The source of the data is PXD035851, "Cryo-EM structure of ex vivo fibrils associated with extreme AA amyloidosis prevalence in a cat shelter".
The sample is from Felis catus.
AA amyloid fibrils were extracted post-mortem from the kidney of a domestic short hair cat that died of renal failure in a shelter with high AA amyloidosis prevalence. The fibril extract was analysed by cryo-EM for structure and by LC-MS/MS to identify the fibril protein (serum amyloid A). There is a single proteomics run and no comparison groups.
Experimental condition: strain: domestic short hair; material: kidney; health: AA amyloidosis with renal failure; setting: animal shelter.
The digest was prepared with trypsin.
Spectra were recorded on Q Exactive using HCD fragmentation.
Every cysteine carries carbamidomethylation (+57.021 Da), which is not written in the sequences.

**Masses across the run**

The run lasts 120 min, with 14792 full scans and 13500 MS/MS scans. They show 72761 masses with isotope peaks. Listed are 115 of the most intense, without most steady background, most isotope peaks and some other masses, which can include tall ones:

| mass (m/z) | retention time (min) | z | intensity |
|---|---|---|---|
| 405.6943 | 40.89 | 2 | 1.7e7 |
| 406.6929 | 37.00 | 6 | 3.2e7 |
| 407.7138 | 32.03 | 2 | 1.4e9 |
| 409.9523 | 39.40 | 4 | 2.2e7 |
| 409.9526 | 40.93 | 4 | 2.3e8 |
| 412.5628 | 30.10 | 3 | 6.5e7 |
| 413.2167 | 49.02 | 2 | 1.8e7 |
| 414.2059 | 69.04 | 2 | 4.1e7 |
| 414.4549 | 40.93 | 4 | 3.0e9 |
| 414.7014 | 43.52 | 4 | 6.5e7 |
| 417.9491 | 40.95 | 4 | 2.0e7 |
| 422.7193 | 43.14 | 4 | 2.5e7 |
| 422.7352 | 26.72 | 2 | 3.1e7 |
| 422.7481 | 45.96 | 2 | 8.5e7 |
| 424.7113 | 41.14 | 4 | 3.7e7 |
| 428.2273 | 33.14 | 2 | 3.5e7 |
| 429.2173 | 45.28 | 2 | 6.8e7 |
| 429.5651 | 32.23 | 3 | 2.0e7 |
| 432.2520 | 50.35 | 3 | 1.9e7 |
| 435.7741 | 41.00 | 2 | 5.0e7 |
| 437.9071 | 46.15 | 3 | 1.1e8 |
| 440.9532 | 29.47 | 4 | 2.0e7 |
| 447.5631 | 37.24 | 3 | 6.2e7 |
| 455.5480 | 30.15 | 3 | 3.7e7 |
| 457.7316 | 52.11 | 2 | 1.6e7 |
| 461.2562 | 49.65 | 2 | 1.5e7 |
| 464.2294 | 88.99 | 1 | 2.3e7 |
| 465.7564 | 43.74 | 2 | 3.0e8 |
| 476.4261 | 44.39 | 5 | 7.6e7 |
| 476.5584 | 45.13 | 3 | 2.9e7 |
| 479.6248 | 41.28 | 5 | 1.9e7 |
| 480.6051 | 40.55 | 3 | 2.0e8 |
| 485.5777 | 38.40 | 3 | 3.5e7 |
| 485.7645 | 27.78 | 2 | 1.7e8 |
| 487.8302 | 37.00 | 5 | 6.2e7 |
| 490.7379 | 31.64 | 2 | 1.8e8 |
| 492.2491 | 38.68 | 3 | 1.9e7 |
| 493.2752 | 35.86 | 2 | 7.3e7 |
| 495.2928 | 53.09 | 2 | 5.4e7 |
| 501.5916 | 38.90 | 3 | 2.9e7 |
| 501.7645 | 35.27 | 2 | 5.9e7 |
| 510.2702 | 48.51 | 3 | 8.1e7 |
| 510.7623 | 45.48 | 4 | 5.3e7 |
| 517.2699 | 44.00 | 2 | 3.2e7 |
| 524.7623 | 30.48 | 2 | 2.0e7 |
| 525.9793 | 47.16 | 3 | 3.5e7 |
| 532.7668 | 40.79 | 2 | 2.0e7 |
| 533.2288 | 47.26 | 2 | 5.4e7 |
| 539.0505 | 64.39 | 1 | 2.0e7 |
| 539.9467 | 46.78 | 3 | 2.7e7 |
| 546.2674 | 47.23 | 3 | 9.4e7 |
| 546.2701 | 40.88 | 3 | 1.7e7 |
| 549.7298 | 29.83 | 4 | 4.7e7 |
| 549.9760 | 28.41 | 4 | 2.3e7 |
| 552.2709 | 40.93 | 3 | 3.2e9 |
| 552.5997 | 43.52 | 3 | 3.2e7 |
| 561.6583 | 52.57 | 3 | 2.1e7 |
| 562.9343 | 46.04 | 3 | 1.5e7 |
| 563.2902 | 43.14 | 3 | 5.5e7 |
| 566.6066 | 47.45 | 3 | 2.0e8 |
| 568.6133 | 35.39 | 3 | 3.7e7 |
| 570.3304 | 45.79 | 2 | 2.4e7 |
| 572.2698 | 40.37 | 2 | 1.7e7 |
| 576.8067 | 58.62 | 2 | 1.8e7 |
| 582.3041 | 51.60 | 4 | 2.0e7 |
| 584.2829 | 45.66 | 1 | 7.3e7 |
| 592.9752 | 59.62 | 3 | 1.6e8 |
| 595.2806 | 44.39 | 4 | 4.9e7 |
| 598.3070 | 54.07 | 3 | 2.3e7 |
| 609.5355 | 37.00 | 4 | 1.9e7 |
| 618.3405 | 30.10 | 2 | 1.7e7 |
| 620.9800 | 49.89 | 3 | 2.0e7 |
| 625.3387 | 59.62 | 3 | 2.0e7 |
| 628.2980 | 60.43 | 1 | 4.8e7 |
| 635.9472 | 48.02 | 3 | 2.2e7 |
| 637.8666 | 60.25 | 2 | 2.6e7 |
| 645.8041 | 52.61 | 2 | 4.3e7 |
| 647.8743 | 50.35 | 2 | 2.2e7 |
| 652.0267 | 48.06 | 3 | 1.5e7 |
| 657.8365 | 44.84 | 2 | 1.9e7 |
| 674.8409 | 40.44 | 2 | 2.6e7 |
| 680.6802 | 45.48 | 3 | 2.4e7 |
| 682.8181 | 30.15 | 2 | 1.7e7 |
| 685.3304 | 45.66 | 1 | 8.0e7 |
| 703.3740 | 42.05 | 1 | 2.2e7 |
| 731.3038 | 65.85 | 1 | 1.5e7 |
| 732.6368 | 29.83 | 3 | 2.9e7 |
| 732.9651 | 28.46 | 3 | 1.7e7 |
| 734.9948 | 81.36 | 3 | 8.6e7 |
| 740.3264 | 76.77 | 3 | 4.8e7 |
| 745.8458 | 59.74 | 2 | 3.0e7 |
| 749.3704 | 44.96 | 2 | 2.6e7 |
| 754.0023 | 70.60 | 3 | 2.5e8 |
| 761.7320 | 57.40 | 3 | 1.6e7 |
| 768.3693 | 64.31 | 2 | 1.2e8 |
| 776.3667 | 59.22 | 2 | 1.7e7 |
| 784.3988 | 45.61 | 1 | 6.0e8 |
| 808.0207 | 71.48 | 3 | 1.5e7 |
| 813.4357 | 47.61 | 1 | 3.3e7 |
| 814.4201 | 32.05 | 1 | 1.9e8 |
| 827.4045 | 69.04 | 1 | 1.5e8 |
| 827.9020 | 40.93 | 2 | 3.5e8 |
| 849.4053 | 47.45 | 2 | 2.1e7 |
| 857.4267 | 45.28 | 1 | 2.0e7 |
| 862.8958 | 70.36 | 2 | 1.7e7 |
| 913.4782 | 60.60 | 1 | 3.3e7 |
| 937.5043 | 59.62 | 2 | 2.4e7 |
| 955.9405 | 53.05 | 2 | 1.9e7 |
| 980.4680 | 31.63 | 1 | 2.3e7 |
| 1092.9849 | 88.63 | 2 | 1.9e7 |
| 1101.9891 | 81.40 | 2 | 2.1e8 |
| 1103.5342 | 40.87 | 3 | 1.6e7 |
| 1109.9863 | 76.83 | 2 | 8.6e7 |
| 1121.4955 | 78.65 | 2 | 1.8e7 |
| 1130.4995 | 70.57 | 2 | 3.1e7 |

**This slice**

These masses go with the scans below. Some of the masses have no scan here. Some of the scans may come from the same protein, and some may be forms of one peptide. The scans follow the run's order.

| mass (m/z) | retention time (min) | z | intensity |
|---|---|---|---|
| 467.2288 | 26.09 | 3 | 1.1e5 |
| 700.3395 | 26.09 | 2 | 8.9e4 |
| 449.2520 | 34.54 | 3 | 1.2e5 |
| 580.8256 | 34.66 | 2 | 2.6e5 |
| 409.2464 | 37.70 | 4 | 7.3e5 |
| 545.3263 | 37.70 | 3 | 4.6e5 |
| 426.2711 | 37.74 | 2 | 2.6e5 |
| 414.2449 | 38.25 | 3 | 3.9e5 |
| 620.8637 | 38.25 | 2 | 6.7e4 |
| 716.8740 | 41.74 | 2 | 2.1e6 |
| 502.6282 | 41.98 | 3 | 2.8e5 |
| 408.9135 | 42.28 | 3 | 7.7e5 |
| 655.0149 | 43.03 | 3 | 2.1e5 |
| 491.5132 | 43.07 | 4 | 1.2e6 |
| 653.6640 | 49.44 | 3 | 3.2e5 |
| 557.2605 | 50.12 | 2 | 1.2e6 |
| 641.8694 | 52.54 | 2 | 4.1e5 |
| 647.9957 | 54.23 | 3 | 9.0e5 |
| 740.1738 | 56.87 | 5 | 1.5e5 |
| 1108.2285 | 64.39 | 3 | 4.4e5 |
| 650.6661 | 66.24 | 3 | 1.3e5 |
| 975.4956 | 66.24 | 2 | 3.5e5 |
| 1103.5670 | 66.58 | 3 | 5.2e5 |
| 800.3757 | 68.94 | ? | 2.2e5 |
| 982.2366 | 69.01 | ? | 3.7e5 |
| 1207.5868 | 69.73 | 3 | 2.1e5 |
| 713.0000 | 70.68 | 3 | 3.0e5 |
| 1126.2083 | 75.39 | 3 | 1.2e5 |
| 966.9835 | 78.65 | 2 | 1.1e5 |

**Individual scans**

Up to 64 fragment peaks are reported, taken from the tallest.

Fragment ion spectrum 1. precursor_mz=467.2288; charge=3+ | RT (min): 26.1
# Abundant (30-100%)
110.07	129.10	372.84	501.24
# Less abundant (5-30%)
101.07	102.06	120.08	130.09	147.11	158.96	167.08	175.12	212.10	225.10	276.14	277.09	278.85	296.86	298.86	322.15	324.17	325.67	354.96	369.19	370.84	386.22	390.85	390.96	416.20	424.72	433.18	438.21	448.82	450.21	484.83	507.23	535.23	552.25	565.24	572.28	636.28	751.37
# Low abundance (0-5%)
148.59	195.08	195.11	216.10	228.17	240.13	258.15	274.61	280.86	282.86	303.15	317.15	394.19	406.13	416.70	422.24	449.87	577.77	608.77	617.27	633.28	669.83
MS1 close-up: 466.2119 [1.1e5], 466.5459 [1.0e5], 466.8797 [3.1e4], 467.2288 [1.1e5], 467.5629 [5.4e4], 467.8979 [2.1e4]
Explained peaks: 147.11 is y1; 422.24 is y3; 751.37 is y6; 424.72 is y7^2; 225.10 is b2; 324.17 is b3; 438.21 is b4; 552.25 is b5; 129.10 is y1-H2O; 130.09 is y1-NH3; 258.15 is y2-NH3; 416.20 is y7-NH3^2; 535.23 is b5-NH3; 101.07 is Imm-Q; 110.07 is Imm-H; 120.08 is Imm-F
Plausible peptides:
1. HSVNNPNSQFQK - 99%

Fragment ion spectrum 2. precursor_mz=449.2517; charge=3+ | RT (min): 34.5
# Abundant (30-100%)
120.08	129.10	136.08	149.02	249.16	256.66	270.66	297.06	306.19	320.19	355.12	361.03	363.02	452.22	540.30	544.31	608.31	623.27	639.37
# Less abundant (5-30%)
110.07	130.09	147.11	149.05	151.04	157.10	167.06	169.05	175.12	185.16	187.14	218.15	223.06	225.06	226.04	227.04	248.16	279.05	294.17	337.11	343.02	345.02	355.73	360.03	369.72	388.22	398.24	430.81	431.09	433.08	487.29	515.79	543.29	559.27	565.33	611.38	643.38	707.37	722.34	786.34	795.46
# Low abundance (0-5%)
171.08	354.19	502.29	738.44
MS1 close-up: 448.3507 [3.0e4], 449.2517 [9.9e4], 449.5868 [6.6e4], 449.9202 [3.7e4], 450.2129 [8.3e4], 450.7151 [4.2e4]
Explained peaks: 147.11 is y1; 248.16 is y2; 452.22 is y4; 608.31 is y6; 707.37 is y7; 354.19 is y7^2; 294.17 is b2; 540.30 is b4; 270.66 is b4^2; 639.37 is b5; 320.19 is b5^2; 738.44 is b6; 369.72 is b6^2; 795.46 is b7; 398.24 is b7^2; 129.10 is y1-H2O; 130.09 is y1-NH3; 388.22 is y4-CH4SO; 487.29 is y5-CH4SO; 544.31 is y6-CH4SO; 643.38 is y7-CH4SO; 611.38 is a5; 110.07 is Imm-H; 120.08 is Imm-F
Plausible peptides:
1. HRVFVVGVGM(ox)TK - 99%

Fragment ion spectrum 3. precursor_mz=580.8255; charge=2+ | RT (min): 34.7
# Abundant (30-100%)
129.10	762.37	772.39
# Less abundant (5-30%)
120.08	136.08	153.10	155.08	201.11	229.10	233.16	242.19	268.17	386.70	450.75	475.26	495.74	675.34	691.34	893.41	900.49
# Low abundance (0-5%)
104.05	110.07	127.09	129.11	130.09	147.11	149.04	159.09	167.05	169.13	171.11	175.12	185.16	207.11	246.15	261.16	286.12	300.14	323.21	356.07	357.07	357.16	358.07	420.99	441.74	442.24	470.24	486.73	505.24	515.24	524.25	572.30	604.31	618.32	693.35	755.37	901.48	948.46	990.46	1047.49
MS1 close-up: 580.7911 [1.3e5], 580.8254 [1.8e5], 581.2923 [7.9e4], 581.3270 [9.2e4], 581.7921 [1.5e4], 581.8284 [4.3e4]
Explained peaks: 175.12 is y1; 505.24 is y4; 618.32 is y5; 675.34 is y6; 772.39 is y7; 386.70 is y7^2; 900.49 is y8; 450.75 is y8^2; 261.16 is b2; 755.37 is y7-NH3; 441.74 is b8-NH3^2; 233.16 is a2; 268.17 is internal PGL; 120.08 is Imm-F
Plausible peptides:
1. FLKPGLENSR - 99%

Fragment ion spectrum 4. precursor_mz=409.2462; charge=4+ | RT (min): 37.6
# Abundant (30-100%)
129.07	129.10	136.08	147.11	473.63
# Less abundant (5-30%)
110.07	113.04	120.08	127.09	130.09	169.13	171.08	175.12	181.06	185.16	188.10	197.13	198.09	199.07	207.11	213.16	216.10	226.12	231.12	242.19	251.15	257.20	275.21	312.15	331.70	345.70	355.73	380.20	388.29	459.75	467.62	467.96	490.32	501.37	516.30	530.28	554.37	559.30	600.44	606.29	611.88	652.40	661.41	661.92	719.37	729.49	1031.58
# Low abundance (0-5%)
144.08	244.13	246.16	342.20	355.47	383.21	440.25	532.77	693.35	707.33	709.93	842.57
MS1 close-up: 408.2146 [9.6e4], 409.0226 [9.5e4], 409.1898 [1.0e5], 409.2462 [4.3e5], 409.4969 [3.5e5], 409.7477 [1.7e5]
Explained peaks: 147.11 is y1; 275.21 is y2; 388.29 is y3; 501.37 is y4; 600.44 is y5; 729.49 is y6; 842.57 is y7; 490.32 is y8^2; 554.37 is y9^2; 611.88 is y10^2; 661.41 is y11^2; 709.93 is y12^2; 473.63 is y12^3; 355.47 is y12^4; 216.10 is b2; 129.10 is y1-H2O; 130.09 is y1-NH3; 257.20 is y2-H2O; 198.09 is b2-H2O; 199.07 is b2-NH3; 188.10 is a2; 312.15 is internal PVD; 342.20 is internal LEV; 440.25 is internal PVDK; 110.07 is Imm-H; 661.92 is y11^2 isotope
Plausible peptides:
1. TNPVDKHLEVLIKK - 99%

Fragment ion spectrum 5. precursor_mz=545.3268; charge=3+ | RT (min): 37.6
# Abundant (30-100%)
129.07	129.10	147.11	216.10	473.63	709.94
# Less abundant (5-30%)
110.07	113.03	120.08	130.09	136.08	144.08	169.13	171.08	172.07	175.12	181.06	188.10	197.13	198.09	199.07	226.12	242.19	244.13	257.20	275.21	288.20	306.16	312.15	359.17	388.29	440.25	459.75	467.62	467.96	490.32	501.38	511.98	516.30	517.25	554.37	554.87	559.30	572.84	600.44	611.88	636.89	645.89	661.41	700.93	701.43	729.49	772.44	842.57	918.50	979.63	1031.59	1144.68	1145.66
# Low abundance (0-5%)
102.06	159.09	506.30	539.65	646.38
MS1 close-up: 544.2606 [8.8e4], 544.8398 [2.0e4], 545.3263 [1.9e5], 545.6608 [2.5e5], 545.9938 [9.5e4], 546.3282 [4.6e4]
The same neutral mass as scan 4, in a different charge state and at about the same time. Shared peaks include that scan's y6, y7, y8^2, y9^2, y10^2, y11^2, y12^2 and y12^3.
Explained peaks: 147.11 is y1; 275.21 is y2; 388.29 is y3; 501.38 is y4; 600.44 is y5; 729.49 is y6; 842.57 is y7; 979.63 is y8; 490.32 is y8^2; 554.37 is y9^2; 611.88 is y10^2; 661.41 is y11^2; 709.94 is y12^2; 473.63 is y12^3; 216.10 is b2; 129.10 is y1-H2O; 130.09 is y1-NH3; 257.20 is y2-H2O; 700.93 is y12-H2O^2; 701.43 is y12-NH3^2; 198.09 is b2-H2O; 199.07 is b2-NH3; 188.10 is a2; 539.65 is precursor-NH3^3; 169.13 is internal PV-CO; 197.13 is internal PV; 242.19 is internal IK; 244.13 is internal DK; 312.15 is internal PVD; 440.25 is internal PVDK; 102.06 is Imm-E; 110.07 is Imm-H; 554.87 is y9^2 isotope
Plausible peptides:
1. TNPVDKHLEVLIKK - 99%

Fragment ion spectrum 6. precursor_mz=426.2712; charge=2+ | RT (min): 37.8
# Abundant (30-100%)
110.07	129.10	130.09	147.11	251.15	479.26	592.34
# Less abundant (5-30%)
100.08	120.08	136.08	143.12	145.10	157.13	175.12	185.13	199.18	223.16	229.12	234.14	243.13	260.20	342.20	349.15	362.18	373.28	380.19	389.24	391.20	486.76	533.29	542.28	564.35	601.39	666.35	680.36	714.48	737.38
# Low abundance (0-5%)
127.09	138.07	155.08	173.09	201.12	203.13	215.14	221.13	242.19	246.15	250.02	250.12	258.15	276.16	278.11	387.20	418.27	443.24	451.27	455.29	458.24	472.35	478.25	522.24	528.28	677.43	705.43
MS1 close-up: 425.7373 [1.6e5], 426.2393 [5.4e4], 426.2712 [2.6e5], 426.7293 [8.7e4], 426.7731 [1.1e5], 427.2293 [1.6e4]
Explained peaks: 147.11 is y1; 260.20 is y2; 373.28 is y3; 472.35 is y4; 601.39 is y5; 714.48 is y6; 251.15 is b2; 380.19 is b3; 479.26 is b4; 592.34 is b5; 705.43 is b6; 129.10 is y1-H2O; 130.09 is y1-NH3; 242.19 is y2-H2O; 362.18 is b3-H2O; 223.16 is a2; 451.27 is a4; 564.35 is a5; 677.43 is a6; 201.12 is internal EV-CO; 215.14 is internal LE-CO; 229.12 is internal EV; 243.13 is internal LE; 342.20 is internal LEV; 455.29 is internal LEVL; 110.07 is Imm-H
Plausible peptides:
1. HLEVLIK - 99%

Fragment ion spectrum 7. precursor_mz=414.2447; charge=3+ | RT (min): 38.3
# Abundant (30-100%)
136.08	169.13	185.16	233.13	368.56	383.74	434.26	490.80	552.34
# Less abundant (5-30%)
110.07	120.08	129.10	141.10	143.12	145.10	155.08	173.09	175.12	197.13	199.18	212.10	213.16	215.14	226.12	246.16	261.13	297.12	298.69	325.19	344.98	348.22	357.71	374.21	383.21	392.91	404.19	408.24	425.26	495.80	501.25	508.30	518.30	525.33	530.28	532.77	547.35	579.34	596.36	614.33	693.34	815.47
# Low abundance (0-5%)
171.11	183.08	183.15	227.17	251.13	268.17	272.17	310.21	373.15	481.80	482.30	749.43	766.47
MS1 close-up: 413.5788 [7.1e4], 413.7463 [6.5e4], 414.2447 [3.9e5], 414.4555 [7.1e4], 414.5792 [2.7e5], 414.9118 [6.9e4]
Explained peaks: 175.12 is y1; 272.17 is y2; 525.33 is y4; 596.36 is y5; 298.69 is y5^2; 348.22 is y6^2; 766.47 is y7; 383.74 is y7^2; 434.26 is y8^2; 490.80 is y9^2; 547.35 is y10^2; 261.13 is b2; 374.21 is b3; 508.30 is y4-NH3; 579.34 is y5-NH3; 749.43 is y7-NH3; 425.26 is y8-H2O^2; 481.80 is y9-H2O^2; 482.30 is y9-NH3^2; 197.13 is b2-CH4SO; 310.21 is b3-CH4SO; 233.13 is a2; 392.91 is precursor-CH4SO^3; 408.24 is precursor-H2O^3; 143.12 is internal AV-CO; 145.10 is internal TA-CO; 155.08 is internal TA-H2O; 171.11 is internal AV; 173.09 is internal TA; 199.18 is internal LL-CO; 215.14 is internal LT; 227.17 is internal LL; 268.17 is internal VAP
Plausible peptides:
1. M(ox)LLTAVAPRPR - 99%

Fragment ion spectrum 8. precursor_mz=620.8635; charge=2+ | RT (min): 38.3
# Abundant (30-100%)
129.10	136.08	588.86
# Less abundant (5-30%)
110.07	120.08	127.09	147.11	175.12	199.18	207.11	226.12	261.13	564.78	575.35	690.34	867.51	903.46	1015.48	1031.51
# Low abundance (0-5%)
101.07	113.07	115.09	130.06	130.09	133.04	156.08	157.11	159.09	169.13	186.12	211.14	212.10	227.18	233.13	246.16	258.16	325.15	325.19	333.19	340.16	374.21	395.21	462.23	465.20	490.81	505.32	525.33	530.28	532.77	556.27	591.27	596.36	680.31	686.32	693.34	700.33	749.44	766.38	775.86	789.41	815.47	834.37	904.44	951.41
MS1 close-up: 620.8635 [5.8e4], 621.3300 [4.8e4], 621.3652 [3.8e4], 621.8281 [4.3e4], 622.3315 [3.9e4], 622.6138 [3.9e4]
The same neutral mass as scan 7, in a different charge state and at about the same time. Shared peaks include scan 7's b2, b3, y1, y4, y5 and y9^2.
Explained peaks: 175.12 is y1; 525.33 is y4; 596.36 is y5; 867.51 is y8; 490.81 is y9^2; 261.13 is b2; 374.21 is b3; 157.11 is y1-H2O; 749.44 is y7-NH3; 233.13 is a2; 588.86 is precursor-CH4SO^2
Plausible peptides:
1. M(ox)LLTAVAPRPR - 90%

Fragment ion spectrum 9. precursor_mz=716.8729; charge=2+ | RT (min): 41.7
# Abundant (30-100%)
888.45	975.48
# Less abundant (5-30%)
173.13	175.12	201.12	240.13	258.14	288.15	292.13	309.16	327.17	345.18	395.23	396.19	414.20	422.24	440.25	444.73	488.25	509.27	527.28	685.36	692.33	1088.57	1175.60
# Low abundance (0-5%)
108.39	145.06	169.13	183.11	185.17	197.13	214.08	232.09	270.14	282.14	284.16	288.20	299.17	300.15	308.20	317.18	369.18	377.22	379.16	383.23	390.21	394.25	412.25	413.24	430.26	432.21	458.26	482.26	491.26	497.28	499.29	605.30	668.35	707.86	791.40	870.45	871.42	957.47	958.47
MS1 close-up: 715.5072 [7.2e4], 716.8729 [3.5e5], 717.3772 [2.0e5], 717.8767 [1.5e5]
Explained peaks: 175.12 is y1; 390.21 is y3; 491.26 is y4; 605.30 is y5; 692.33 is y6; 791.40 is y7; 888.45 is y8; 444.73 is y8^2; 975.48 is y9; 488.25 is y9^2; 1088.57 is y10; 1175.60 is y11; 145.06 is b2; 258.14 is b3; 345.18 is b4; 458.26 is b5; 871.42 is y8-NH3; 957.47 is y9-H2O; 240.13 is b3-H2O; 327.17 is b4-H2O; 440.25 is b5-H2O; 527.28 is b6-H2O; 317.18 is a4; 430.26 is a5; 707.86 is precursor-H2O^2; 169.13 is internal PV-CO; 173.13 is internal SL-CO; 183.11 is internal SL-H2O; 197.13 is internal PV; 201.12 is internal SL; 270.14 is internal SLS-H2O; 284.16 is internal SPV; 288.15 is internal SLS; 958.47 is y9-H2O isotope
Plausible peptides:
1. GSLSLSPVSNTSQR - 99%

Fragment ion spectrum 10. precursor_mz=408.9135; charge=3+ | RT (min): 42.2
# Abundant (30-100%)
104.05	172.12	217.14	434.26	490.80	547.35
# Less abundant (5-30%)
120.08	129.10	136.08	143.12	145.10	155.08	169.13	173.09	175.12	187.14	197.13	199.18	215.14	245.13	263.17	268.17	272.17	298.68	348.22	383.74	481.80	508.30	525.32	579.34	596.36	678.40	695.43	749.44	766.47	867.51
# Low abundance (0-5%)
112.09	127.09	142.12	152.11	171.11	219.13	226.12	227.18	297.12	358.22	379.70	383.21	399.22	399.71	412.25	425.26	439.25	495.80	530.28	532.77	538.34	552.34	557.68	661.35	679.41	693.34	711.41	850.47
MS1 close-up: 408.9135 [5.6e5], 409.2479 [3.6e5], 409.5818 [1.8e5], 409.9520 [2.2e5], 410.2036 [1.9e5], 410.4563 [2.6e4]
Against scan 7, the neutral mass is about 15.99 Da lighter. Recurring here: scan 7's y5, y5^2, y6^2, y7, y7^2, y8^2, y9^2 and y10^2. Moved by the same mass: that scan's b2 to 245.13, b3 to 358.22.
Explained peaks: 175.12 is y1; 525.32 is y4; 263.17 is y4^2; 596.36 is y5; 298.68 is y5^2; 695.43 is y6; 348.22 is y6^2; 766.47 is y7; 383.74 is y7^2; 867.51 is y8; 434.26 is y8^2; 490.80 is y9^2; 547.35 is y10^2; 245.13 is b2; 358.22 is b3; 508.30 is y4-NH3; 579.34 is y5-NH3; 678.40 is y6-NH3; 749.44 is y7-NH3; 425.26 is y8-H2O^2; 481.80 is y9-H2O^2; 538.34 is y10-H2O^2; 217.14 is a2; 143.12 is internal AV-CO; 145.10 is internal TA-CO; 155.08 is internal TA-H2O; 171.11 is internal AV; 173.09 is internal TA; 187.14 is internal LT-CO; 197.13 is internal LT-H2O; 199.18 is internal LL-CO; 215.14 is internal LT; 227.18 is internal LL; 268.17 is internal VAP; 104.05 is Imm-M; 112.09 is Imm-R-NH3
Plausible peptides:
1. MLLTAVAPRPR - 99%

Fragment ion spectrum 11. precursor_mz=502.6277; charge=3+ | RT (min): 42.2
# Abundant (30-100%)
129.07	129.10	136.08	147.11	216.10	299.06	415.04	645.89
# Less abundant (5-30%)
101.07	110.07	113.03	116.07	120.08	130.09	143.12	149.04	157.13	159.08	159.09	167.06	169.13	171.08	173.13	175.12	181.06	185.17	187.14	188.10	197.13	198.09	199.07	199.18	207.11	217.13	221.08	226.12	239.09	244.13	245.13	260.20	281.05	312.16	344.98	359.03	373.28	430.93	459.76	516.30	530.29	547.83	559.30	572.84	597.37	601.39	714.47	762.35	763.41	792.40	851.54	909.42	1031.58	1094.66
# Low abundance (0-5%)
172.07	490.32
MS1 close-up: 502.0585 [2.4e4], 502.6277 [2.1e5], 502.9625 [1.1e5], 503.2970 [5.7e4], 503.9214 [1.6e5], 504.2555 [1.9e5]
Compared with scan 4, the neutral mass is about 128.09 Da lighter. Shared peaks include scan 4's b2 and y1. Moved by the same mass, divided by the ion's charge: that scan's y3 to 260.20 (y2 here), y4 to 373.28 (y3 here), y6 to 601.39 (y5 here), y7 to 714.47 (y6 here), y9^2 to 490.32 (y8^2 here).
Explained peaks: 147.11 is y1; 260.20 is y2; 373.28 is y3; 187.14 is y3^2; 601.39 is y5; 714.47 is y6; 851.54 is y7; 490.32 is y8^2; 1094.66 is y9; 547.83 is y9^2; 597.37 is y10^2; 645.89 is y11^2; 430.93 is y11^3; 216.10 is b2; 792.40 is b7; 129.10 is y1-H2O; 130.09 is y1-NH3; 198.09 is b2-H2O; 199.07 is b2-NH3; 188.10 is a2; 312.16 is internal PVD; 110.07 is Imm-H
Plausible peptides:
1. TNPVDKHLEVLIK - 99%

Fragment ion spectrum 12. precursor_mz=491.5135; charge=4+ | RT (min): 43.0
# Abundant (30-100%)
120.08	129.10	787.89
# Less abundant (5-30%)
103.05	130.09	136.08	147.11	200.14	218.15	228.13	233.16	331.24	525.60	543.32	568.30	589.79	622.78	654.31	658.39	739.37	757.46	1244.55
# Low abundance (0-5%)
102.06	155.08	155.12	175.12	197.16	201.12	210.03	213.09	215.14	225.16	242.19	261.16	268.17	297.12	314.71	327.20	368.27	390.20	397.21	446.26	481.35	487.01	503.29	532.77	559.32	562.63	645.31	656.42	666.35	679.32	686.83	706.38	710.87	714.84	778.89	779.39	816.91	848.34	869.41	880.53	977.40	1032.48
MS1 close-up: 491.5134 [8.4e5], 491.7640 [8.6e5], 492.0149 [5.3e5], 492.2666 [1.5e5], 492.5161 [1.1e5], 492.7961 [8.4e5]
Explained peaks: 147.11 is y1; 218.15 is y2; 331.24 is y3; 446.26 is y4; 706.38 is y6; 532.77 is y9^2; 589.79 is y10^2; 654.31 is y11^2; 739.37 is y13^2; 787.89 is y14^2; 525.60 is y14^3; 568.30 is y15^3; 261.16 is b2; 656.42 is b6; 710.87 is b12^2; 816.91 is b14^2; 129.10 is y1-H2O; 130.09 is y1-NH3; 200.14 is y2-H2O; 201.12 is y2-NH3; 645.31 is y11-H2O^2; 778.89 is y14-H2O^2; 233.16 is a2; 487.01 is precursor-H2O^4; 155.08 is internal PG; 213.09 is internal PD; 242.19 is internal LK; 268.17 is internal PGL; 397.21 is internal PGLE; 102.06 is Imm-E; 120.08 is Imm-F; 136.08 is Imm-Y; 779.39 is y14-H2O^2 isotope
Plausible peptides:
1. FLKPGLENSRDYPDLAK - 99%

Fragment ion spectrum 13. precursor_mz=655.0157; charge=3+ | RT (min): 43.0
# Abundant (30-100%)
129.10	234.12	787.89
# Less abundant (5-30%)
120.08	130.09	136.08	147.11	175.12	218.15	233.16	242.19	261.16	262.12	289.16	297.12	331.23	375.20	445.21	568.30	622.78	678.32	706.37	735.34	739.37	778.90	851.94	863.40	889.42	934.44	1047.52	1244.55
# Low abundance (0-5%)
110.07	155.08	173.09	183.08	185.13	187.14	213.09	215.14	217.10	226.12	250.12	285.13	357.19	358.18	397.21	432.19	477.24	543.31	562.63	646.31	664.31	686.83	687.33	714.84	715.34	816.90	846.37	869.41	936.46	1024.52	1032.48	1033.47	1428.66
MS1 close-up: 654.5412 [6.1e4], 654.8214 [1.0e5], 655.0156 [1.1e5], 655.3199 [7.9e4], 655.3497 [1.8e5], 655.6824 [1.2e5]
Same neutral mass as scan 12, at another charge and at about the same time. Shared peaks include that scan's b14^2, y1, y2, y3, y6, y13^2, y14^2 and y15^3.
Explained peaks: 147.11 is y1; 218.15 is y2; 331.23 is y3; 543.31 is y5; 706.37 is y6; 739.37 is y13^2; 787.89 is y14^2; 851.94 is y15^2; 568.30 is y15^3; 261.16 is b2; 816.90 is b14^2; 129.10 is y1-H2O; 130.09 is y1-NH3; 233.16 is a2; 397.21 is internal PGLE; 120.08 is Imm-F; 136.08 is Imm-Y
Plausible peptides:
1. FLKPGLENSRDYPDLAK - 99%

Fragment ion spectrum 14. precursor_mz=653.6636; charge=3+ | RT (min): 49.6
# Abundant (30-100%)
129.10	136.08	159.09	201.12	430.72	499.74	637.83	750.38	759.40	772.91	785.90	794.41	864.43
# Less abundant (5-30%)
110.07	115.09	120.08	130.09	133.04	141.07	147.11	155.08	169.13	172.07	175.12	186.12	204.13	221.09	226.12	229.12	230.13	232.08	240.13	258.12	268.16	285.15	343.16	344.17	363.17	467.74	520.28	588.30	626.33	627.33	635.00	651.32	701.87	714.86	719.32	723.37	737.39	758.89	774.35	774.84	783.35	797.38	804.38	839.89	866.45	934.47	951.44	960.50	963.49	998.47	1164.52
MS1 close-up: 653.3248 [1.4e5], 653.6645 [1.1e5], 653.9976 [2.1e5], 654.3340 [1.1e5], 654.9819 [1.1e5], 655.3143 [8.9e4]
Explained peaks: 147.11 is y1; 204.13 is y2; 240.13 is y5^2; 626.33 is y6; 998.47 is y9; 499.74 is y9^2; 221.09 is b2; 960.50 is b9; 129.10 is y1-H2O; 130.09 is y1-NH3; 186.12 is y2-H2O; 467.74 is y9-CH4SO^2; 804.38 is y15-NH3^2; 520.28 is b10-H2O^2; 120.08 is Imm-F; 133.04 is Imm-C(cam); 136.08 is Imm-Y; 627.33 is y6 isotope
Plausible peptides:
1. YGLCAKPVAPQM(ox)FGFAGK via the M+1 peak - 65%
2. YGLCAKPVAP(ox)QMFGFAGK via the M+1 peak - 10%

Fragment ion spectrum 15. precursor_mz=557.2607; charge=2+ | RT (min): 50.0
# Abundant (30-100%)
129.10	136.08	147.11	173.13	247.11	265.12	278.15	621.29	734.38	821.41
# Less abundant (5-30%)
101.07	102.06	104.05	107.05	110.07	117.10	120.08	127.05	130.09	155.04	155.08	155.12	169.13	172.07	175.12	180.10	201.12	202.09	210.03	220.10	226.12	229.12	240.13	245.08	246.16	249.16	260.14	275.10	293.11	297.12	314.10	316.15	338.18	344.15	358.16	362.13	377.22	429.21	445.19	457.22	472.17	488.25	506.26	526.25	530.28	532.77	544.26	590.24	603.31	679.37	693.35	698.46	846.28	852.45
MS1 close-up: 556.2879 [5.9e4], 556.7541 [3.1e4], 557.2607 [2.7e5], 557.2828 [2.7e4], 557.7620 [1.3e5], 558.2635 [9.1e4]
Explained peaks: 147.11 is y1; 278.15 is y2; 377.22 is y3; 506.26 is y4; 621.29 is y5; 734.38 is y6; 821.41 is y7; 293.11 is b2; 129.10 is y1-H2O; 130.09 is y1-NH3; 260.14 is y2-H2O; 488.25 is y4-H2O; 275.10 is b2-H2O; 362.13 is b3-H2O; 590.24 is b5-H2O; 102.06 is a1; 265.12 is a2; 173.13 is internal SL-CO; 201.12 is internal SL; 229.12 is internal LD; 245.08 is internal DE; 316.15 is internal SLD; 344.15 is internal DEV; 358.16 is internal LDE; 445.19 is internal SLDE; 104.05 is Imm-M; 136.08 is Imm-Y
Plausible peptides:
1. EYSLDEVMK - 99%

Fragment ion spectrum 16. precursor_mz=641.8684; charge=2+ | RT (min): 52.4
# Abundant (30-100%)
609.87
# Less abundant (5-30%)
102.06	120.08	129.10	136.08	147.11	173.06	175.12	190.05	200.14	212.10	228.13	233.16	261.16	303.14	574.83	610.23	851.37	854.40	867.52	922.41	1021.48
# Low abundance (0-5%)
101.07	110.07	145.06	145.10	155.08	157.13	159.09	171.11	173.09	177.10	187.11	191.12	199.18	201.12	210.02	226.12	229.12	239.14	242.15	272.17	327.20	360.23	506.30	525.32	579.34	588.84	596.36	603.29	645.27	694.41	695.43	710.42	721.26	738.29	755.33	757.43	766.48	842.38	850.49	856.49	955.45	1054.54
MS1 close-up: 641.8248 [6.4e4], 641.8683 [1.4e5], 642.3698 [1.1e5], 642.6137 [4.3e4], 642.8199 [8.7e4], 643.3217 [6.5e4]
Compared with scan 8, the neutral mass is about 42.01 Da heavier. Recurring here: scan 8's y1, y4, y5 and y8. Shifted by that mass: scan 8's b2 to 303.14.
Explained peaks: 175.12 is y1; 272.17 is y2; 525.32 is y4; 596.36 is y5; 695.43 is y6; 867.52 is y8; 190.05 is b1; 303.14 is b2; 579.34 is y5-NH3; 850.49 is y8-NH3; 239.14 is b2-CH4SO; 609.87 is precursor-CH4SO^2
Plausible peptides:
1. (ac)-M(ox)LLTAVAPRPR - 90%

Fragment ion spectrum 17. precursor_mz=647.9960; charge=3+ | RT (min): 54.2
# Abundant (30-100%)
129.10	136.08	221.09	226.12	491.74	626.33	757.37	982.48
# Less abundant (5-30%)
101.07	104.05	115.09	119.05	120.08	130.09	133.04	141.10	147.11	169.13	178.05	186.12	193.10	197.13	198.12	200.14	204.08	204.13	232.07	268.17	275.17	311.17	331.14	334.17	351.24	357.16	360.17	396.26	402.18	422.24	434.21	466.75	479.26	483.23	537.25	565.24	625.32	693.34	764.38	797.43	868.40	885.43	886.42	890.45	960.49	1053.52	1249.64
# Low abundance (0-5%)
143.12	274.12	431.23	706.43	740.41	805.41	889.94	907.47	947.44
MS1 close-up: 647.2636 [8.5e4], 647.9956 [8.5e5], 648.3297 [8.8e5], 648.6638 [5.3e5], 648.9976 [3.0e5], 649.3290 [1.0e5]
Explained peaks: 147.11 is y1; 204.13 is y2; 275.17 is y3; 422.24 is y4; 479.26 is y5; 626.33 is y6; 757.37 is y7; 885.43 is y8; 982.48 is y9; 491.74 is y9^2; 1053.52 is y10; 1249.64 is y12; 625.32 is y12^2; 221.09 is b2; 334.17 is b3; 565.24 is b5; 693.34 is b6; 960.49 is b9; 129.10 is y1-H2O; 130.09 is y1-NH3; 186.12 is y2-H2O; 868.40 is y8-NH3; 483.23 is y9-NH3^2; 193.10 is a2; 537.25 is a5; 169.13 is internal PV-CO; 197.13 is internal PV; 198.12 is internal PQ-CO; 200.14 is internal AK; 204.08 is internal CA-CO; 226.12 is internal PQ; 232.07 is internal CA; 268.17 is internal PVA; 274.12 is internal LC; 331.14 is internal GLC; 357.16 is internal PQM; 360.17 is internal CAK; 396.26 is internal AKPV; 402.18 is internal GLCA; 101.07 is Imm-Q; 104.05 is Imm-M; 120.08 is Imm-F; 133.04 is Imm-C(cam); 136.08 is Imm-Y
Plausible peptides:
1. YGLCAKPVAPQMFGFAGK - 99%

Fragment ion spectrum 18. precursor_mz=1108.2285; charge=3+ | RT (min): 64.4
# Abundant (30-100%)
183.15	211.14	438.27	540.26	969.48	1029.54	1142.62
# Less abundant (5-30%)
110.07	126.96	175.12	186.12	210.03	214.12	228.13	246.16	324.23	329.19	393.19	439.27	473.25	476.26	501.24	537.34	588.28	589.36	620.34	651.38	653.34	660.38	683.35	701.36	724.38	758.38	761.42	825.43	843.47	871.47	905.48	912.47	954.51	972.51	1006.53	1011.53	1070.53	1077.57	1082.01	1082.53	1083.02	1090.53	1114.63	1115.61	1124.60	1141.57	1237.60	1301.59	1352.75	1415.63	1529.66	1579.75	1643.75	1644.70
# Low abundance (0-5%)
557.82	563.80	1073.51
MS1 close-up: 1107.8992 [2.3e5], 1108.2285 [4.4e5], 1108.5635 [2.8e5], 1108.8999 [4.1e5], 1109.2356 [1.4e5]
Explained peaks: 175.12 is y1; 246.16 is y2; 393.19 is y3; 540.26 is y4; 653.34 is y5; 724.38 is y6; 825.43 is y7; 912.47 is y8; 969.48 is y9; 1070.53 is y10; 1141.57 is y11; 1301.59 is y12; 1090.53 is y20^2; 501.24 is b4; 588.28 is b5; 701.36 is b6; 758.38 is b7; 871.47 is b8; 972.51 is b9; 1029.54 is b10; 1142.62 is b11; 620.34 is b12^2; 1352.75 is b13; 329.19 is y3-CH4SO; 476.26 is y4-CH4SO; 660.38 is y6-CH4SO; 905.48 is y9-CH4SO; 1006.53 is y10-CH4SO; 1077.57 is y11-CH4SO; 1237.60 is y12-CH4SO; 1082.01 is y20-NH3^2; 683.35 is b6-H2O; 954.51 is b9-H2O; 1011.53 is b10-H2O; 1124.60 is b11-H2O; 473.25 is a4; 1114.63 is a11; 183.15 is internal IP-CO; 186.12 is internal NV-CO; 211.14 is internal IP; 214.12 is internal NV; 228.13 is internal IN; 324.23 is internal IPI; 438.27 is internal PIIN; 537.34 is internal PIINV; 651.38 is internal PIINVN; 110.07 is Imm-H
Plausible peptides:
1. SIYHSLGLTGIPIINVNNNCATGSTALFM(ox)AR via the M+1 peak - 99%

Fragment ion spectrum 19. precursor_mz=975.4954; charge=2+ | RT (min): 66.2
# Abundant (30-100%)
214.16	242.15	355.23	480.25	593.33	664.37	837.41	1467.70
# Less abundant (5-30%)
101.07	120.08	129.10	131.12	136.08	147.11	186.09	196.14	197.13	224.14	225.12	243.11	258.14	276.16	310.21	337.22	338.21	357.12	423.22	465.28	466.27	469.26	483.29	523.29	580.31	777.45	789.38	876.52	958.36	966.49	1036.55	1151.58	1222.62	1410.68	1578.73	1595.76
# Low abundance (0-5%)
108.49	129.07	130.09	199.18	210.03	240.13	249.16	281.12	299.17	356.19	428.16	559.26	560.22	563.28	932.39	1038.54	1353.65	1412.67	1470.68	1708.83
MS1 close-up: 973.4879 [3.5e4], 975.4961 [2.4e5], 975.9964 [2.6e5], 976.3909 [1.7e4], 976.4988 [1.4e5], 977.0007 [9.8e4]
Explained peaks: 147.11 is y1; 276.16 is y2; 423.22 is y3; 480.25 is y4; 593.33 is y5; 664.37 is y6; 777.45 is y7; 876.52 is y8; 1036.55 is y9; 1151.58 is y10; 1222.62 is y11; 1353.65 is y12; 1410.68 is y13; 1467.70 is y14; 1595.76 is y15; 1708.83 is y16; 242.15 is b2; 355.23 is b3; 483.29 is b4; 129.10 is y1-H2O; 130.09 is y1-NH3; 258.14 is y2-H2O; 1578.73 is y15-NH3; 789.38 is y15-H2O^2; 224.14 is b2-H2O; 225.12 is b2-NH3; 337.22 is b3-H2O; 338.21 is b3-NH3; 465.28 is b4-H2O; 523.29 is b5-NH3; 580.31 is b6-NH3; 101.07 is a1; 214.16 is a2; 966.49 is precursor-H2O^2; 186.09 is internal QG; 243.11 is internal QGG; 299.17 is internal IQG; 356.19 is internal IQGG; 120.08 is Imm-F
Plausible peptides:
1. QLIQGGMADCVLALGFEK - 99%

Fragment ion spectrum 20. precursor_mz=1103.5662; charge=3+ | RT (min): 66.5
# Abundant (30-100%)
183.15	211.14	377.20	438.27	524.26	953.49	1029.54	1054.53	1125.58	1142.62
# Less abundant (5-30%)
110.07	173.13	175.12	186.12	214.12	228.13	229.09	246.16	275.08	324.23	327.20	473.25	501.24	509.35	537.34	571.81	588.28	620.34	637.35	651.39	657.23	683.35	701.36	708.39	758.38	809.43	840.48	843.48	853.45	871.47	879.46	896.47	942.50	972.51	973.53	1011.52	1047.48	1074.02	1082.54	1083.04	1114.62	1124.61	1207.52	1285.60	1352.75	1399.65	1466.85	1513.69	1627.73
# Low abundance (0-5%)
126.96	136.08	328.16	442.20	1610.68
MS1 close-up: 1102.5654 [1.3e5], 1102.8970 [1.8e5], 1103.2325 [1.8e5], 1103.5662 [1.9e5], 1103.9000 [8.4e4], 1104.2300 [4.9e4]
Explained peaks: 175.12 is y1; 246.16 is y2; 377.20 is y3; 524.26 is y4; 637.35 is y5; 708.39 is y6; 809.43 is y7; 896.47 is y8; 953.49 is y9; 1054.53 is y10; 1125.58 is y11; 1285.60 is y12; 1399.65 is y13; 1513.69 is y14; 1627.73 is y15; 1082.54 is y20^2; 501.24 is b4; 588.28 is b5; 701.36 is b6; 758.38 is b7; 871.47 is b8; 972.51 is b9; 1029.54 is b10; 1142.62 is b11; 571.81 is b11^2; 620.34 is b12^2; 1352.75 is b13; 1074.02 is y20-NH3^2; 683.35 is b6-H2O; 853.45 is b8-H2O; 1011.52 is b10-H2O; 1124.61 is b11-H2O; 173.13 is a2; 473.25 is a4; 843.48 is a8; 1114.62 is a11; 183.15 is internal IP-CO; 186.12 is internal NV-CO; 211.14 is internal IP; 214.12 is internal NV; 228.13 is internal IN; 229.09 is internal NN; 275.08 is internal NC; 324.23 is internal IPI; 327.20 is internal INV; 328.16 is internal NVN; 438.27 is internal PIIN; 442.20 is internal NVNN; 537.34 is internal PIINV; 110.07 is Imm-H; 136.08 is Imm-Y; 1083.04 is y20^2 isotope
Plausible peptides:
1. SIYHSLGLTGIPIINVNNNCATGSTALFMAR via the M+3 peak - 95%

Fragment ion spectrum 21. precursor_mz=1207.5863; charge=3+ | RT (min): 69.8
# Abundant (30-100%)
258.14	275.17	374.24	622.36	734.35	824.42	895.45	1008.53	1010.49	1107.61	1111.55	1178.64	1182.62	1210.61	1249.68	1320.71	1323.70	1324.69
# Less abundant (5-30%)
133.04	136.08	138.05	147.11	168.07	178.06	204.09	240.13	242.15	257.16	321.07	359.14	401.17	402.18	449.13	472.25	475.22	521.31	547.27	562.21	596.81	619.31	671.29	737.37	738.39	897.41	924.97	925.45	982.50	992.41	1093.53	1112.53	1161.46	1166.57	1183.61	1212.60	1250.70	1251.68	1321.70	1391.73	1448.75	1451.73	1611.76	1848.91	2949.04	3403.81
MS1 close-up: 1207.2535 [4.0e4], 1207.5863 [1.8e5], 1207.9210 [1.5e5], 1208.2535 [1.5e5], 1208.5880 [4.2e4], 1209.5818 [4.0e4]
Explained peaks: 147.11 is y1; 275.17 is y2; 374.24 is y3; 521.31 is y4; 622.36 is y5; 737.37 is y6; 824.42 is y7; 895.45 is y8; 1008.53 is y9; 1107.61 is y10; 1178.64 is y11; 1249.68 is y12; 1320.71 is y13; 1391.73 is y14; 1448.75 is y15; 1848.91 is y19; 924.97 is y19^2; 472.25 is b4; 619.31 is b5; 734.35 is b6; 897.41 is b7; 1010.49 is b8; 1111.55 is b9; 1210.61 is b10; 1323.70 is b11; 1451.73 is b12; 1611.76 is b13; 257.16 is y2-H2O; 258.14 is y2-NH3; 1093.53 is b9-H2O; 547.27 is b9-H2O^2; 596.81 is b10-H2O^2; 982.50 is a8; 1182.62 is a10; 242.15 is internal LQ; 321.07 is internal CC; 359.14 is internal CPT; 401.17 is internal PTSD; 402.18 is internal LQC; 449.13 is internal QCC; 562.21 is internal LQCC; 133.04 is Imm-C(cam); 136.08 is Imm-Y
Plausible peptides:
1. SREVFDYLTVLQCCPTSDGAAAAVLASDTFVQK via the M+1 peak - 99%

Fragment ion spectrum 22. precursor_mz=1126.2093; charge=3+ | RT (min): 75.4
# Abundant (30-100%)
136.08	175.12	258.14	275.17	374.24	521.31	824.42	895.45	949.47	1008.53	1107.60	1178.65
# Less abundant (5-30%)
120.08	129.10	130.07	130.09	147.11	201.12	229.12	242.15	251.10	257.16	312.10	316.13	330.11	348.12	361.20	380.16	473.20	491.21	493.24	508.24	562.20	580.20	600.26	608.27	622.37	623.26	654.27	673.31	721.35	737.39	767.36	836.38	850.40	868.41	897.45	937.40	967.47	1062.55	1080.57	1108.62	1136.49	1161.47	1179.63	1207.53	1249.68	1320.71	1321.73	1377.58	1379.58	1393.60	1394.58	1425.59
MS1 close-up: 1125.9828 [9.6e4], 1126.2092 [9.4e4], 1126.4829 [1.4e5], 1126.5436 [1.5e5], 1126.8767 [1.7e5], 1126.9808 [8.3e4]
Explained peaks: 147.11 is y1; 275.17 is y2; 374.24 is y3; 521.31 is y4; 622.37 is y5; 737.39 is y6; 824.42 is y7; 895.45 is y8; 1008.53 is y9; 1107.60 is y10; 1178.65 is y11; 1249.68 is y12; 1320.71 is y13; 229.12 is b2; 491.21 is b4; 654.27 is b5; 767.36 is b6; 868.41 is b7; 967.47 is b8; 1080.57 is b9; 129.10 is y1-H2O; 130.09 is y1-NH3; 257.16 is y2-H2O; 258.14 is y2-NH3; 473.20 is b4-H2O; 850.40 is b7-H2O; 949.47 is b8-H2O; 1062.55 is b9-H2O; 201.12 is a2; 242.15 is internal LQ; 120.08 is Imm-F; 136.08 is Imm-Y
Plausible peptides:
1. EVFDYLTVLQCCPTSDGAAAAVLASDTFVQK - 99%

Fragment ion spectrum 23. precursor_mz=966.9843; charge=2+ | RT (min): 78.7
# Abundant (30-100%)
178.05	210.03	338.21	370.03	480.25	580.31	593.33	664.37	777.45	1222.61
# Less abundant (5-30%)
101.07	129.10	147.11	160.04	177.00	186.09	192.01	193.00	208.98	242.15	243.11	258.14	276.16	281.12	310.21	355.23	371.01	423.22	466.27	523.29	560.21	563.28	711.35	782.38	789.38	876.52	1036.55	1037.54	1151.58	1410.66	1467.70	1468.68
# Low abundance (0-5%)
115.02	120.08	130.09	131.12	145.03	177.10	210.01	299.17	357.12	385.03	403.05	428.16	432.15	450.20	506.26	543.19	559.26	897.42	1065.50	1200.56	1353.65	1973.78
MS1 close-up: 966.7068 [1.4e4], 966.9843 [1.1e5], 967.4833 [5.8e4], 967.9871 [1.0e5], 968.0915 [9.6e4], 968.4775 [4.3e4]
Relative to scan 19, the neutral mass is about 17.02 Da lighter. Recurring here: scan 19's y7, y8, y9, y10, y11, y12, y13 and y14. Moved by the same mass: scan 19's b3 to 338.21, b4 to 466.27.
Explained peaks: 147.11 is y1; 276.16 is y2; 423.22 is y3; 480.25 is y4; 593.33 is y5; 664.37 is y6; 777.45 is y7; 876.52 is y8; 1036.55 is y9; 1151.58 is y10; 1222.61 is y11; 1353.65 is y12; 1410.66 is y13; 1467.70 is y14; 338.21 is b3; 466.27 is b4; 523.29 is b5; 580.31 is b6; 711.35 is b7; 782.38 is b8; 897.42 is b9; 129.10 is y1-H2O; 130.09 is y1-NH3; 258.14 is y2-H2O; 789.38 is y15-H2O^2; 506.26 is b5-NH3; 563.28 is b6-NH3; 310.21 is a3; 186.09 is internal QG; 242.15 is internal IQ; 243.11 is internal QGG; 299.17 is internal IQG; 355.23 is internal LIQ; 101.07 is Imm-Q; 120.08 is Imm-F
Plausible peptides:
1. (pyro)-QLIQGGMADCVLALGFEK - 99%

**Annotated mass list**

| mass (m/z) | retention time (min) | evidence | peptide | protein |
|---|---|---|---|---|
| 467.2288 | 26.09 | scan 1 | HSVNNPNSQFQK | SCP2 |
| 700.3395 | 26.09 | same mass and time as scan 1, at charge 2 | HSVNNPNSQFQK | SCP2 |
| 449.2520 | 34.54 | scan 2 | HRVFVVGVGM(ox)TK | SCP2 |
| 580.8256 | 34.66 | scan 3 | FLKPGLENSR | SCP2 |
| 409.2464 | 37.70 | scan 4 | TNPVDKHLEVLIKK | SCP2 |
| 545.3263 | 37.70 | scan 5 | TNPVDKHLEVLIKK | SCP2 |
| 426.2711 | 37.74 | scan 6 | HLEVLIK | SCP2 |
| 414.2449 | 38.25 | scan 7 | M(ox)LLTAVAPRPR | SCP2 |
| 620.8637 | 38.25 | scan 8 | M(ox)LLTAVAPRPR | SCP2 |
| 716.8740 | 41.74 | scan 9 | GSLSLSPVSNTSQR | SCP2 |
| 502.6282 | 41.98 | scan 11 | TNPVDKHLEVLIK | SCP2 |
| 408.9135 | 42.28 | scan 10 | MLLTAVAPRPR | SCP2 |
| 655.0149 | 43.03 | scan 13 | FLKPGLENSRDYPDLAK | SCP2 |
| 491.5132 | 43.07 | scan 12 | FLKPGLENSRDYPDLAK | SCP2 |
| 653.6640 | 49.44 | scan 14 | YGLCAKPVAPQM(ox)FGFAGK via the M+1 peak (uncertain) | SCP2, if the peptide is right |
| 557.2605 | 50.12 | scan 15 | EYSLDEVMK | SCP2 |
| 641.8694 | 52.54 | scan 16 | (ac)-M(ox)LLTAVAPRPR | SCP2 |
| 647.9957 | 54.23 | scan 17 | YGLCAKPVAPQMFGFAGK | SCP2 |
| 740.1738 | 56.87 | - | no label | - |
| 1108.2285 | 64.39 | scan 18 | SIYHSLGLTGIPIINVNNNCATGSTALFM(ox)AR via the M+1 peak | SCP2 |
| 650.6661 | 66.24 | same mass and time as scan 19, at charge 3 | QLIQGGMADCVLALGFEK | SCP2 |
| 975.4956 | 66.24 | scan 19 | QLIQGGMADCVLALGFEK | SCP2 |
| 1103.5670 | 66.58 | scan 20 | SIYHSLGLTGIPIINVNNNCATGSTALFMAR via the M+3 peak | SCP2 |
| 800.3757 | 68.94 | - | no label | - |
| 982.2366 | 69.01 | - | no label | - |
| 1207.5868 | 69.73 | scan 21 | SREVFDYLTVLQCCPTSDGAAAAVLASDTFVQK via the M+1 peak | SCP2 |
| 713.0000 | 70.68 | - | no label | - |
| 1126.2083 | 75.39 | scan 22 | EVFDYLTVLQCCPTSDGAAAAVLASDTFVQK | SCP2 |
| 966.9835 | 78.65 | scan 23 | (pyro)-QLIQGGMADCVLALGFEK | SCP2 |

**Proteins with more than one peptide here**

- Scans 1, 2, 3, 4, 5, 6, 7, 8, 9, 10, 11, 12, 13, 15, 16, 17, 18, 19, 20, 21, 22 and 23: 15 peptides of Sterol carrier protein 2 (SCP2, A0ABI7ZBT2). These scans cover residues 1-23, 38-54, 89-137, 141-186 and 209-262 of its 562 residues. Scan 14 may belong here too.